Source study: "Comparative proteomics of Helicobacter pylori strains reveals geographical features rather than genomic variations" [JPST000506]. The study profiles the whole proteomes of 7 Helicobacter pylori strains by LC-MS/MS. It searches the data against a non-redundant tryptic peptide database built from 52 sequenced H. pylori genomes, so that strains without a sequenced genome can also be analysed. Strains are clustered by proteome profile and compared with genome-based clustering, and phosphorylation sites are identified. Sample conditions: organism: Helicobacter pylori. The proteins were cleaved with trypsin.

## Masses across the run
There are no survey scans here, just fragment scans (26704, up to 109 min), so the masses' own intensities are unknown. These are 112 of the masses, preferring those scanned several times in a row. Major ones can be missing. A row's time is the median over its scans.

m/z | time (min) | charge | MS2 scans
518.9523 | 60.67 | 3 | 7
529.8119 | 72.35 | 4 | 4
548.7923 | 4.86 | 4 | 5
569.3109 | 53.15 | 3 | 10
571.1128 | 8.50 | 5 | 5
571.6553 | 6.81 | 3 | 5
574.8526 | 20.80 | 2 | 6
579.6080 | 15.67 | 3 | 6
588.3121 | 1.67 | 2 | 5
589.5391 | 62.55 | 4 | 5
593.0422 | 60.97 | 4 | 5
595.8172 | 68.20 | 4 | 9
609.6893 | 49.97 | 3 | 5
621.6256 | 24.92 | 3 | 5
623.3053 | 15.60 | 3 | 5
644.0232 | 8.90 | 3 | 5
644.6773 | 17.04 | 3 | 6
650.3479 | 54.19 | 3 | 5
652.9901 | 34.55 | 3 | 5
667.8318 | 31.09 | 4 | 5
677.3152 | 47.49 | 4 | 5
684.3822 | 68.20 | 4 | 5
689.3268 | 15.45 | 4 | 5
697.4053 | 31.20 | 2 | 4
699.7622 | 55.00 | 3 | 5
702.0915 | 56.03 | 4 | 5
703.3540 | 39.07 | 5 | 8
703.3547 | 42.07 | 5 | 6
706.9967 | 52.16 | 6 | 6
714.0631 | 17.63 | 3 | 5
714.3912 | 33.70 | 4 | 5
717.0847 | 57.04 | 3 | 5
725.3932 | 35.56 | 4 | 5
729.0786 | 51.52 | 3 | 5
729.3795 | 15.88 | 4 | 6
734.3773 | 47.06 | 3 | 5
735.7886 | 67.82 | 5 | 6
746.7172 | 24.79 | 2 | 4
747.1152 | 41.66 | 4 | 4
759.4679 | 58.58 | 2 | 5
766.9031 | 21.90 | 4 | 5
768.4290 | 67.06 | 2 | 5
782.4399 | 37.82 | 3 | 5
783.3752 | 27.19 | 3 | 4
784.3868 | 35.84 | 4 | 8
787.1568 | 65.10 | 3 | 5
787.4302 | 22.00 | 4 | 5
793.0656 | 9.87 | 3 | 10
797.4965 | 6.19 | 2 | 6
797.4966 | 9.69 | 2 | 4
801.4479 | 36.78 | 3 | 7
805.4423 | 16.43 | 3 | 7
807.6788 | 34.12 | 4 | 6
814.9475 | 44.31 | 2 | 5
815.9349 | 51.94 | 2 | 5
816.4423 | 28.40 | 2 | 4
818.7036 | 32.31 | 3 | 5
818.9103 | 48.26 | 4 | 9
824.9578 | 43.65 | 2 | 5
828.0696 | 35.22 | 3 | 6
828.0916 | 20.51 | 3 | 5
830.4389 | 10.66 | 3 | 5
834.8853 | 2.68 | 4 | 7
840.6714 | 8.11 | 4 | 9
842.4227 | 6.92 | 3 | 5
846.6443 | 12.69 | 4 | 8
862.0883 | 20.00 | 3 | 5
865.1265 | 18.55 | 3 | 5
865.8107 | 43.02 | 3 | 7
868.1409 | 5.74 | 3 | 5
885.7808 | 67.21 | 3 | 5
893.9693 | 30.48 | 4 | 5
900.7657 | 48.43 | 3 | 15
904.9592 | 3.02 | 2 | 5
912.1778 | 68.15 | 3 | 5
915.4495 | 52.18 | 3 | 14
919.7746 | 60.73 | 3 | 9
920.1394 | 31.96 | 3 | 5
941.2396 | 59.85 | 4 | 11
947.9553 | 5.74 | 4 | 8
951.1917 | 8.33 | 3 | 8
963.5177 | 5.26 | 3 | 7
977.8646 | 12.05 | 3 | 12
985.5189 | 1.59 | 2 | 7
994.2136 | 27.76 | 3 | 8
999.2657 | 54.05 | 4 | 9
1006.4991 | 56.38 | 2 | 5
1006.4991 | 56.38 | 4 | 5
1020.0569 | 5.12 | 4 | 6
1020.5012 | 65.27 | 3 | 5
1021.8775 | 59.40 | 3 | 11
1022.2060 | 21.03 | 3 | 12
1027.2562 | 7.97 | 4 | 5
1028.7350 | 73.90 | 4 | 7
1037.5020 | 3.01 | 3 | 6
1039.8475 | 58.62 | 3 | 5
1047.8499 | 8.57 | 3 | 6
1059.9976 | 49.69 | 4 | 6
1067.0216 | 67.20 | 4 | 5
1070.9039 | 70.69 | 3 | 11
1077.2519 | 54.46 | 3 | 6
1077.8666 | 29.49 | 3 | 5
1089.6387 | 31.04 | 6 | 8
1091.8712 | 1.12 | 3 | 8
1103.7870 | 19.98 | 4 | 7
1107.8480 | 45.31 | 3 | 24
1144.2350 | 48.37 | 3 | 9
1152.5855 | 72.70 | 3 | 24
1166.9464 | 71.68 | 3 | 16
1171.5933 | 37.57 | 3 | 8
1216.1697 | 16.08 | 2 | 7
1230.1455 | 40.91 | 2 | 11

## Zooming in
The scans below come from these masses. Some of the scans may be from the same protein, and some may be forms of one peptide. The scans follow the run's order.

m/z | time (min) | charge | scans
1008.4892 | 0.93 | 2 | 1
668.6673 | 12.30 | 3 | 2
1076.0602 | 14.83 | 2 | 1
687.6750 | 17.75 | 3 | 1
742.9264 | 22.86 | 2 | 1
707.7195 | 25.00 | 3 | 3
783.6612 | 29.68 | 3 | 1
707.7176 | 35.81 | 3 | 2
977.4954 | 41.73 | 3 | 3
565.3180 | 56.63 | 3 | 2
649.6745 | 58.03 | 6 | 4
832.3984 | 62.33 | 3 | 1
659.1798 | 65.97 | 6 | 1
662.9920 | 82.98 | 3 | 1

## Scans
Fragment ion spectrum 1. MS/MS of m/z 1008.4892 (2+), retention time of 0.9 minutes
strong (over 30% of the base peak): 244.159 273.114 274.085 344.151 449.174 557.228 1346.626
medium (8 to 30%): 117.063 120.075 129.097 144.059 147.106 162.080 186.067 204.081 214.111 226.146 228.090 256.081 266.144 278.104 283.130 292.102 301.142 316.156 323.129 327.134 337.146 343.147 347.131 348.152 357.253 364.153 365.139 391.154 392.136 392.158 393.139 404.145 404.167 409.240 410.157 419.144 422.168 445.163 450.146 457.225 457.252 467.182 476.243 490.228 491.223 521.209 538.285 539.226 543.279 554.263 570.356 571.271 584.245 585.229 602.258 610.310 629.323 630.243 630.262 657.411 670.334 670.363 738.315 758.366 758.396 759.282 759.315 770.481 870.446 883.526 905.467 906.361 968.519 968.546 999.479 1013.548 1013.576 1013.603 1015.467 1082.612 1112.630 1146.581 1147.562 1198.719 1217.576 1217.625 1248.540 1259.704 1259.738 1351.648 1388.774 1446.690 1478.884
Proposed sequence: [Carbamidomethyl]-SQALNVEAFENFAEYVK
Chance of being right: 65%
Close rivals: something else (prob. 35%)
Protein: Aminopeptidase HP_1037 (HP_1037, O25681), if the peptide is right
Interpreted peaks:
409.240 y(3)
538.285 y(4)
999.479 y(8)
1217.576 y(10)
1346.626 y(11)
273.114 b(2)
344.151 b(3)
457.252 b(4)
571.271 b(5)
670.363 b(6)
870.446 b(8)
1146.581 b(10)
491.223 y(8)-H2O++
327.134 b(3)-NH3
554.263 b(5)-NH3
117.063 a(1)
316.156 a(3)
543.279 a(5)
348.152 internal EAF
364.153 internal AEY
391.154 internal FEN

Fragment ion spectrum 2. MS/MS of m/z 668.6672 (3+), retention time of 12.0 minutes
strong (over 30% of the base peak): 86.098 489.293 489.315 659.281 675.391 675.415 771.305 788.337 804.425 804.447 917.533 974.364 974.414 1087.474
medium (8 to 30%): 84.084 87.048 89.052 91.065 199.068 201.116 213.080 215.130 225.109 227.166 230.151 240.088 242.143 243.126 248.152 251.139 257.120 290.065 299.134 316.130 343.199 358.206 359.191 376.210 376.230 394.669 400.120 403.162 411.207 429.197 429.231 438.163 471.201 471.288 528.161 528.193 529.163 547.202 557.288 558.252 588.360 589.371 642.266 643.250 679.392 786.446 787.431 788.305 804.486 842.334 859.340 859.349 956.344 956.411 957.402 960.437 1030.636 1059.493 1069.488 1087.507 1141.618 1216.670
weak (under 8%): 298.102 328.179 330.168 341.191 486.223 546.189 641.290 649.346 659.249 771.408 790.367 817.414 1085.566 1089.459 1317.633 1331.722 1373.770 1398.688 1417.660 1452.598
Proposed sequence: QQC[Carbamidomethyl]ELEADLIESVLQTK
Chance of being right: 99%
Close rivals: none close
Protein: Phosphate acetyltransferase (EGM89_07815, A0AB74KL00)
Interpreted peaks:
248.152 y(2)
376.210 y(3)
489.293 y(4)
588.360 y(5)
675.415 y(6)
804.447 y(7)
917.533 y(8)
1030.636 y(9)
1216.670 y(11)
257.120 b(2)
546.189 b(4)
659.281 b(5)
788.337 b(6)
859.349 b(7)
974.364 b(8)
1087.474 b(9)
230.151 y(2)-H2O
358.206 y(3)-H2O
359.191 y(3)-NH3
471.288 y(4)-H2O
786.446 y(7)-H2O
787.431 y(7)-NH3
240.088 b(2)-NH3
400.120 b(3)-NH3
528.193 b(4)-H2O
529.163 b(4)-NH3
641.290 b(5)-H2O
642.266 b(5)-NH3
771.305 b(6)-NH3
842.334 b(7)-NH3
956.411 b(8)-H2O
1069.488 b(9)-H2O
242.143 internal LQ
243.126 internal EL
330.168 internal IES
343.199 internal LQT
403.162 internal C[Carbamidomethyl]EL
429.197 internal LEAD
429.231 internal IESV
86.098 L/I immonium

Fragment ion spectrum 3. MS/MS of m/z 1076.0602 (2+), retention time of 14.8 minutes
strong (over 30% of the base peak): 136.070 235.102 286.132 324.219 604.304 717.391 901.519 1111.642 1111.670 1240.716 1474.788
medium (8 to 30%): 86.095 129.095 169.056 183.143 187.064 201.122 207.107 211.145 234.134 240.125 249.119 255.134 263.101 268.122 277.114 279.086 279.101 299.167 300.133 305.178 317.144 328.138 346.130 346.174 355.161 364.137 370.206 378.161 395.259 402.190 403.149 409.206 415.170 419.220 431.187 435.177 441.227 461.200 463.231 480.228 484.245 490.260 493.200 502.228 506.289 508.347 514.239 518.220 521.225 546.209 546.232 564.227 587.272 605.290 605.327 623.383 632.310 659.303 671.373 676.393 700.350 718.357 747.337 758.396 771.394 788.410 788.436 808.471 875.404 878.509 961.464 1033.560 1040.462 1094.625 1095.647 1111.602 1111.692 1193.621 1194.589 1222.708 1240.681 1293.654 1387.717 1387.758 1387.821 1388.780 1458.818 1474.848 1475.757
Proposed sequence: EGVYDLSFEPILALNANASK
Chance of being right: 99%
Close rivals: none close
Protein: Aminopeptidase HP_1037 (HP_1037, O25681)
Interpreted peaks:
305.178 y(3)
419.220 y(4)
490.260 y(5)
604.304 y(6)
717.391 y(7)
788.436 y(8)
901.519 y(9)
1111.642 y(11)
1240.681 y(12)
1387.758 y(13)
1474.788 y(14)
187.064 b(2)
286.132 b(3)
564.227 b(5)
1040.462 b(9)
402.190 y(4)-NH3
587.272 y(6)-NH3
700.350 y(7)-NH3
771.394 y(8)-NH3
1094.625 y(11)-NH3
1222.708 y(12)-H2O
169.056 b(2)-H2O
268.122 b(3)-H2O
431.187 b(4)-H2O
546.209 b(5)-H2O
659.303 b(6)-H2O
299.167 internal ALN
300.133 internal NAN
370.206 internal ALNA
378.161 internal VYD
395.259 internal PILA
461.200 internal SFEP
508.347 internal PILAL
86.095 L/I immonium
1095.647 y(11)-NH3 13C
1388.780 y(13) 13C

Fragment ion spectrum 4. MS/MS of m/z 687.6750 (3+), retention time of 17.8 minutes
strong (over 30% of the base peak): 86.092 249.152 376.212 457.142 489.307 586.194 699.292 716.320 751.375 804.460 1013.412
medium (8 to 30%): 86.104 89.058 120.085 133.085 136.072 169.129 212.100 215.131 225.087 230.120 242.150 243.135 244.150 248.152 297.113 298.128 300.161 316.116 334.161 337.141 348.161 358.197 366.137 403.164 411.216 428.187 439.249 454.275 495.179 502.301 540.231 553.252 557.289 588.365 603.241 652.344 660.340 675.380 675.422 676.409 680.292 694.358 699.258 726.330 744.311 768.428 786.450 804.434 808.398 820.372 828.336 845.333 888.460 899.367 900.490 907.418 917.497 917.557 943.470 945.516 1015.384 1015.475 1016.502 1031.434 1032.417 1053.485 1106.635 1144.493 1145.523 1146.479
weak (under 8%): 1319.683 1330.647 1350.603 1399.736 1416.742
Proposed sequence: [Carbamidomethyl]-QQC[Carbamidomethyl]ELEADLIESVLQTK
Chance of being right: 40%
Close rivals: QQC[Carbamidomethyl]E[Carbamidomethyl]LEADLIESVLQTK (prob. 10%); something else (prob. 50%)
Protein: Phosphate acetyltransferase (EGM89_07815, A0AB74KL00), if the peptide is right
Interpreted peaks under the best match:
248.152 y(2)
376.212 y(3)
489.307 y(4)
588.365 y(5)
675.422 y(6)
804.434 y(7)
917.557 y(8)
603.241 b(4)
716.320 b(5)
845.333 b(6)
1031.434 b(8)
1144.493 b(9)
358.197 y(3)-H2O
786.450 y(7)-H2O
900.490 y(8)-NH3
297.113 b(2)-NH3
457.142 b(3)-NH3
586.194 b(4)-NH3
699.292 b(5)-NH3
828.336 b(6)-NH3
899.367 b(7)-NH3
1013.412 b(8)-H2O
300.161 internal ADL
316.116 internal EAD
403.164 internal C[Carbamidomethyl]EL

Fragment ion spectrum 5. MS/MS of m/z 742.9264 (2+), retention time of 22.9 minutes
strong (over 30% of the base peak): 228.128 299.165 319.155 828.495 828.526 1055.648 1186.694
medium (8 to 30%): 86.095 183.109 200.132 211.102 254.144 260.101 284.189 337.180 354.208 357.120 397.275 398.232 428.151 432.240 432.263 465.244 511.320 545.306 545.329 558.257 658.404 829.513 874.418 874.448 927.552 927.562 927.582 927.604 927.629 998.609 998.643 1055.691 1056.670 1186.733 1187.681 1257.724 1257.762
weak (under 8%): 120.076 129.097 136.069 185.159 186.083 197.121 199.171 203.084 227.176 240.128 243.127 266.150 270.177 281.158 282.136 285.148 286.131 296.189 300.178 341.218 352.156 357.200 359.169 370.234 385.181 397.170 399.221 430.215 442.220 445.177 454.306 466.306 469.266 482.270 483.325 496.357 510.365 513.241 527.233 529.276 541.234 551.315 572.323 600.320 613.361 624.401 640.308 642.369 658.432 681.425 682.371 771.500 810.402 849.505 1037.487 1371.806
Proposed sequence: LNAMGAVGLILLGDK
Chance of being right: 99%
Close rivals: none close
Protein: Phosphate acetyltransferase (EGM89_07815, A0AB74KL00)
Interpreted peaks:
319.155 y(3)
432.240 y(4)
545.329 y(5)
658.404 y(6)
771.500 y(7)
828.526 y(8)
927.582 y(9)
998.609 y(10)
1055.648 y(11)
1186.694 y(12)
1257.724 y(13)
1371.806 y(14)
228.128 b(2)
299.165 b(3)
430.215 b(4)
558.257 b(6)
211.102 b(2)-NH3
281.158 b(3)-H2O
282.136 b(3)-NH3
541.234 b(6)-NH3
640.308 b(7)-NH3
810.402 b(9)-NH3
200.132 a(2)
203.084 internal AM
227.176 internal LI
260.101 internal AMG
270.177 internal VGL
341.218 internal AVGL
359.169 internal MGAV
397.275 internal GLIL
399.221 internal LLGD
86.095 L/I immonium
1187.681 y(12) 13C

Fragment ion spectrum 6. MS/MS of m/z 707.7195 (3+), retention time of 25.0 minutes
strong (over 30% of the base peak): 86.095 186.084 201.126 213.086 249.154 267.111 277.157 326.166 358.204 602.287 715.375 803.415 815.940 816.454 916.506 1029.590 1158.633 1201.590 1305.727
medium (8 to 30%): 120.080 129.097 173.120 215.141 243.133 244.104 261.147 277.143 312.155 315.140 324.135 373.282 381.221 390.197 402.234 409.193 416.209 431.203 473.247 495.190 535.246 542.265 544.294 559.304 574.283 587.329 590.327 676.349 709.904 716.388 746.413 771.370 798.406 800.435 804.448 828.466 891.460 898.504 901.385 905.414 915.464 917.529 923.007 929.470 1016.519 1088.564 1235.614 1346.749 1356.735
Proposed sequence: unknown

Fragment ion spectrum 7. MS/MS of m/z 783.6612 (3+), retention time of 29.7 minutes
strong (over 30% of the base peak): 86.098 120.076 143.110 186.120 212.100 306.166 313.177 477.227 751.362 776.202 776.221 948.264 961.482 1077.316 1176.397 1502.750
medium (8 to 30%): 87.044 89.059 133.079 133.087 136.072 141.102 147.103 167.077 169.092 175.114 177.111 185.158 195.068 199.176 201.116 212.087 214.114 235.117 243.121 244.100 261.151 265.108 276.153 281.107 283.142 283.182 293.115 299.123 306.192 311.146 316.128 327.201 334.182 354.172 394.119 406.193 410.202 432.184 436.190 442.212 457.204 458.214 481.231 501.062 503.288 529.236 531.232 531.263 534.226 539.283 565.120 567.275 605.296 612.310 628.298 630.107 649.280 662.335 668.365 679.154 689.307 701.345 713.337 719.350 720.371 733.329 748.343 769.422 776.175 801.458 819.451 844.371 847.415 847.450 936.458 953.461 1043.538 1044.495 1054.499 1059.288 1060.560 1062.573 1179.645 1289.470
Proposed sequence: unassigned

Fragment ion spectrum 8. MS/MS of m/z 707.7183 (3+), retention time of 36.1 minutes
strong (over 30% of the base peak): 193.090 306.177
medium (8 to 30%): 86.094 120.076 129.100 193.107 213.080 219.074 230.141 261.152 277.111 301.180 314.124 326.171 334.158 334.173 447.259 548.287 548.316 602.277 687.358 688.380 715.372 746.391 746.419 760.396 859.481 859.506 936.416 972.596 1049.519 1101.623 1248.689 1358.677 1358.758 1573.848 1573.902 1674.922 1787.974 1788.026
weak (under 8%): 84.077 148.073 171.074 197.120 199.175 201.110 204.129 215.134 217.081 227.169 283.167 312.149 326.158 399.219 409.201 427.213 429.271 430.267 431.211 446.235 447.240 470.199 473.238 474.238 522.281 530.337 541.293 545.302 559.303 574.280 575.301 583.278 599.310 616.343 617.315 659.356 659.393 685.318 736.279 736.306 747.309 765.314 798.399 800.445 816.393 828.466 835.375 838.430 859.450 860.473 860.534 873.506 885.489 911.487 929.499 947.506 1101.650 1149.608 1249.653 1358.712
Proposed sequence: [Carbamidomethyl]-YILTPDIFEILSETKPGK
Chance of being right: 70%
Close rivals: something else (prob. 30%)
Protein: UTP--glucose-1-phosphate uridylyltransferase (galU, A0A0K9MLR4), if the peptide is right
Interpreted peaks:
204.129 y(2)
301.180 y(3)
429.271 y(4)
530.337 y(5)
659.356 y(6)
746.391 y(7)
859.481 y(8)
972.596 y(9)
1101.623 y(10)
1248.689 y(11)
1573.848 y(14)
1674.922 y(15)
1787.974 y(16)
334.173 b(2)
447.259 b(3)
548.316 b(4)
760.396 b(6)
873.506 b(7)
1149.608 b(9)
129.100 y(1)-H2O
616.343 y(11)-NH3++
885.489 y(16)-H2O++
193.090 a(1)
306.177 a(2)
217.081 internal SE
326.171 internal PDI
427.213 internal LTPD
431.211 internal LSET
473.238 internal PDIF
602.277 internal PDIFE
715.372 internal PDIFEI
86.094 L/I immonium
860.473 y(8) 13C

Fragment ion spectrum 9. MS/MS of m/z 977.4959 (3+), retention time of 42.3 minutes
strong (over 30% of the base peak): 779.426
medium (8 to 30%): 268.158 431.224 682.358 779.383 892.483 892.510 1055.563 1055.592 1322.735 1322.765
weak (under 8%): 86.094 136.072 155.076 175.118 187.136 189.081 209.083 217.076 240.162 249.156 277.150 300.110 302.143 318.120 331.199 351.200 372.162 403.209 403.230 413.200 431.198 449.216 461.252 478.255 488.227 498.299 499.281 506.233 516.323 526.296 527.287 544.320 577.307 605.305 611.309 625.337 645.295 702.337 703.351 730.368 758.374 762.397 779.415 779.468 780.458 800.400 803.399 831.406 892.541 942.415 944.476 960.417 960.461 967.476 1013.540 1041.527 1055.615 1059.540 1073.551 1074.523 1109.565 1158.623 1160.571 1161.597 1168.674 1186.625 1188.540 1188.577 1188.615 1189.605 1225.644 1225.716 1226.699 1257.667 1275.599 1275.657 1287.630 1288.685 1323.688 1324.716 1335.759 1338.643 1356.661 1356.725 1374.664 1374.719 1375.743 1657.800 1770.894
Proposed sequence: no peptide assigned

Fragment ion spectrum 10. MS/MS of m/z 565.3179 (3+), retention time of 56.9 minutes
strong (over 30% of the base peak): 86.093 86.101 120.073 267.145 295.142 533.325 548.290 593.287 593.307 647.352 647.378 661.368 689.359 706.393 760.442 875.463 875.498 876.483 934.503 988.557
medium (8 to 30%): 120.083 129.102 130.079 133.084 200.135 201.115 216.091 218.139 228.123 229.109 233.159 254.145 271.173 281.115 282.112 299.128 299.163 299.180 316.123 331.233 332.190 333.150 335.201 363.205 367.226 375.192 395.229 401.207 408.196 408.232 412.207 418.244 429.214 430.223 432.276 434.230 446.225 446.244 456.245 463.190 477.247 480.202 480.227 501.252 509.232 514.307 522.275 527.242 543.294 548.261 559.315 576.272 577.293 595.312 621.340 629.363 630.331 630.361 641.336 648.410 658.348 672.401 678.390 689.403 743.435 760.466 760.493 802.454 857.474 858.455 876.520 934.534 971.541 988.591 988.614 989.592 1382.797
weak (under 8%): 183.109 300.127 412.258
Proposed sequence: FFLNALLDLNTTLAK
Chance of being right: 99%
Close rivals: none close
Protein: a variant or close relative of Phosphate acetyltransferase (EGM89_07815, A0AB74KL00)
Interpreted peaks:
331.233 y(3)
432.276 y(4)
533.325 y(5)
647.378 y(6)
760.466 y(7)
875.498 y(8)
988.557 y(9)
295.142 b(2)
408.232 b(3)
522.275 b(4)
593.307 b(5)
706.393 b(6)
934.503 b(8)
129.102 y(1)-H2O
629.363 y(6)-H2O
630.331 y(6)-NH3
743.435 y(7)-NH3
857.474 y(8)-H2O
858.455 y(8)-NH3
971.541 y(9)-NH3
1382.797 y(13)-NH3
576.272 b(5)-NH3
689.359 b(6)-NH3
802.454 b(7)-NH3
267.145 a(2)
678.390 a(6)
559.315 p-H2O+++
412.258 internal LNAL
430.223 internal LNTT
446.244 internal FLNA
456.245 internal LDLN
120.083 F immonium

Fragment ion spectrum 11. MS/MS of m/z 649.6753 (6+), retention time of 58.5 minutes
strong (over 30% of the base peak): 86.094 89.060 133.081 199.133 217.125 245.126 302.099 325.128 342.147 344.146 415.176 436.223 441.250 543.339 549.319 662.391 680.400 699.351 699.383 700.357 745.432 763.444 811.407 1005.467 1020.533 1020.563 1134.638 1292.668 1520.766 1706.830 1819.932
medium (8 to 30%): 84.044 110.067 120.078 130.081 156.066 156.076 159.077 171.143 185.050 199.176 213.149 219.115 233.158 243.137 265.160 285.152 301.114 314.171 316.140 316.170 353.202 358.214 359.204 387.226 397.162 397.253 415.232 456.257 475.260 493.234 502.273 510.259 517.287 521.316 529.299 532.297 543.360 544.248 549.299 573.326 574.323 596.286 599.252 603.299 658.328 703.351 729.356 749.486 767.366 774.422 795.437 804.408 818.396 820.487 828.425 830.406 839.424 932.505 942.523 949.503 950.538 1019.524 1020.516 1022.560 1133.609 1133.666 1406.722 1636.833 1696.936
Proposed sequence: GLGHAILTGEALIGNEPFAVILADDLC[Carbamidomethyl]ISHDHPSVLK
Chance of being right: 99%
Close rivals: none close
Protein: UTP--glucose-1-phosphate uridylyltransferase (galU, A0A0K9MLR4)
Interpreted peaks:
543.360 y(5)
680.400 y(6)
795.437 y(7)
932.505 y(8)
1019.524 y(9)
510.259 y(9)++
1292.668 y(11)
703.351 y(12)++
1520.766 y(13)
818.396 y(14)++
1706.830 y(15)
1819.932 y(16)
436.223 b(5)
549.319 b(6)
662.391 b(7)
763.444 b(8)
820.487 b(9)
949.503 b(10)
475.260 b(10)++
1020.533 b(11)
1133.609 b(12)
130.081 y(1)-NH3
745.432 b(8)-H2O
521.316 a(6)
285.152 internal IGN
301.114 internal GNE
302.099 internal ADD
314.171 internal EAL
316.170 internal PFA
344.146 internal DDL
415.176 internal LADD
415.232 internal PFAV
84.044 E-H2O immonium
86.094 L/I immonium
1020.516 y(9) 13C

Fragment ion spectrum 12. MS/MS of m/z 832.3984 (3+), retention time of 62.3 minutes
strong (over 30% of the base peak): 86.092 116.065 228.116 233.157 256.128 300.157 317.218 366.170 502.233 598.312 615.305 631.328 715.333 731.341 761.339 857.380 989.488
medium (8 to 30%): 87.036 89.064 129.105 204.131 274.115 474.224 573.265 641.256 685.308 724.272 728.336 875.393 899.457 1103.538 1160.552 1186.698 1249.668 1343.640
Proposed sequence: not identified

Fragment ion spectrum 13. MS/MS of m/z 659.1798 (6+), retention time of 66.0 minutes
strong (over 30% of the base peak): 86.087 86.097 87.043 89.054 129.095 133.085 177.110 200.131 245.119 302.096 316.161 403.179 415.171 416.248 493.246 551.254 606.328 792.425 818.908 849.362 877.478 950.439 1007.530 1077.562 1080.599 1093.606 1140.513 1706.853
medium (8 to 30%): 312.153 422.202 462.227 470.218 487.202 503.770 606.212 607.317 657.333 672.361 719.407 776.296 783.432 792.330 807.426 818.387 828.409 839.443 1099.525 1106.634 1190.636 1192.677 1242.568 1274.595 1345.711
Proposed sequence: [Carbamidomethyl]-GLGHAILTGEALIGNEPFAVILADDLC[Carbamidomethyl]ISHDHPSVLK
Chance of being right: 30%
Close rivals: GLGH[Carbamidomethyl]AILTGEALIGNEPFAVILADDLC[Carbamidomethyl]ISHDHPSVLK (prob. 10%); something else (prob. 60%)
Protein: UTP--glucose-1-phosphate uridylyltransferase (galU, A0A0K9MLR4), if the peptide is right
Interpreted peaks under the best match:
818.387 y(14)++
422.202 b(4)
493.246 b(5)
606.328 b(6)
719.407 b(7)
877.478 b(9)
503.770 b(10)++
1077.562 b(11)
1190.636 b(12)
1274.595 y(11)-H2O
1007.530 y(18)-H2O++
200.131 a(2)
302.096 internal ADD
316.161 internal PFA
487.202 internal HDHP
86.097 L/I immonium

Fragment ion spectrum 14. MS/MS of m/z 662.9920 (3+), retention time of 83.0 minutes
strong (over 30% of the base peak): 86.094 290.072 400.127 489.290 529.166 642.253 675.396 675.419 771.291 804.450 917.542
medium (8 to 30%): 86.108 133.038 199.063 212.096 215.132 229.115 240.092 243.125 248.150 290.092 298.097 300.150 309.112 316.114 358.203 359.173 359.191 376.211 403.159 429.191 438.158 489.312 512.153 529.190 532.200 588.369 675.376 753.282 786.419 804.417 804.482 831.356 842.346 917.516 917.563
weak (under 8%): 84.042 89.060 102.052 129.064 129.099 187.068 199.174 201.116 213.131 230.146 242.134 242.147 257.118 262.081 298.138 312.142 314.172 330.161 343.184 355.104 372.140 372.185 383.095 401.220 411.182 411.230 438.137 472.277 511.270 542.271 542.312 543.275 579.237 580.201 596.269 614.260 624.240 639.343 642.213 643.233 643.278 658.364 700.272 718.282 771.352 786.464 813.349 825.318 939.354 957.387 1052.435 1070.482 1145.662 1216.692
Compared with scan 2, the neutral mass is about 17.03 Da lighter. The peaks in common include scan 2's y(3), y(5), y(7), y(8) and y(11). Shifted by that mass: scan 2's b(2) to 240.092, b(4) to 529.166, b(5) to 642.253.
Proposed sequence: [Gln->pyro-Glu]-QQC[Carbamidomethyl]ELEADLIESVLQTK
Chance of being right: 99%
Close rivals: none close
Protein: Phosphate acetyltransferase (EGM89_07815, A0AB74KL00)
Interpreted peaks:
376.211 y(3)
489.312 y(4)
588.369 y(5)
675.396 y(6)
804.450 y(7)
917.542 y(8)
1145.662 y(10)
1216.692 y(11)
240.092 b(2)
400.127 b(3)
529.166 b(4)
642.253 b(5)
771.291 b(6)
842.346 b(7)
957.387 b(8)
1070.482 b(9)
129.099 y(1)-H2O
230.146 y(2)-H2O
358.203 y(3)-H2O
359.191 y(3)-NH3
472.277 y(4)-NH3
658.364 y(6)-NH3
786.419 y(7)-H2O
383.095 b(3)-NH3
512.153 b(4)-NH3
624.240 b(5)-H2O
753.282 b(6)-H2O
825.318 b(7)-NH3
939.354 b(8)-H2O
1052.435 b(9)-H2O
84.042 a(1)
212.096 a(2)
372.140 a(3)
614.260 a(5)
187.068 internal AD
229.115 internal DL
242.147 internal LQ
314.172 internal LEA
316.114 internal EAD
330.161 internal IES
403.159 internal C[Carbamidomethyl]EL
532.200 internal C[Carbamidomethyl]ELE
86.094 L/I immonium
102.052 E immonium

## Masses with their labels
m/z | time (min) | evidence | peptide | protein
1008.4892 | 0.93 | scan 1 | [Carbamidomethyl]-SQALNVEAFENFAEYVK (uncertain) | HP_1037, if the peptide is right
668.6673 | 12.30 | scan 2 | QQC[Carbamidomethyl]ELEADLIESVLQTK | Phosphate acetyltransferase (A0AB74KL00)
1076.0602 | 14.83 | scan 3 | EGVYDLSFEPILALNANASK | HP_1037
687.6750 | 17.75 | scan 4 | [Carbamidomethyl]-QQC[Carbamidomethyl]ELEADLIESVLQTK (only a guess) | Phosphate acetyltransferase (A0AB74KL00), if the peptide is right
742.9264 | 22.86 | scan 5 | LNAMGAVGLILLGDK | Phosphate acetyltransferase (A0AB74KL00)
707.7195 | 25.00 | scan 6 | unassigned | -
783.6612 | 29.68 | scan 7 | unassigned | -
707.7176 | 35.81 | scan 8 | [Carbamidomethyl]-YILTPDIFEILSETKPGK (uncertain) | galU, if the peptide is right
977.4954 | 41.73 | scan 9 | unassigned | -
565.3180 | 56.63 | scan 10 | FFLNALLDLNTTLAK | a variant or close relative of Phosphate acetyltransferase (A0AB74KL00)
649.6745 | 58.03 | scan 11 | GLGHAILTGEALIGNEPFAVILADDLC[Carbamidomethyl]ISHDHPSVLK | galU
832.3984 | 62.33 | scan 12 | unassigned | -
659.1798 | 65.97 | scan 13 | [Carbamidomethyl]-GLGHAILTGEALIGNEPFAVILADDLC[Carbamidomethyl]ISHDHPSVLK (only a guess) | galU, if the peptide is right
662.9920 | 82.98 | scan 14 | [Gln->pyro-Glu]-QQC[Carbamidomethyl]ELEADLIESVLQTK | Phosphate acetyltransferase (A0AB74KL00)

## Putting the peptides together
- Scans 2, 5, 10 and 14: 3 peptides of Phosphate acetyltransferase (EGM89_07815, A0AB74KL00) or of its close relatives. Scan 4 may belong here too.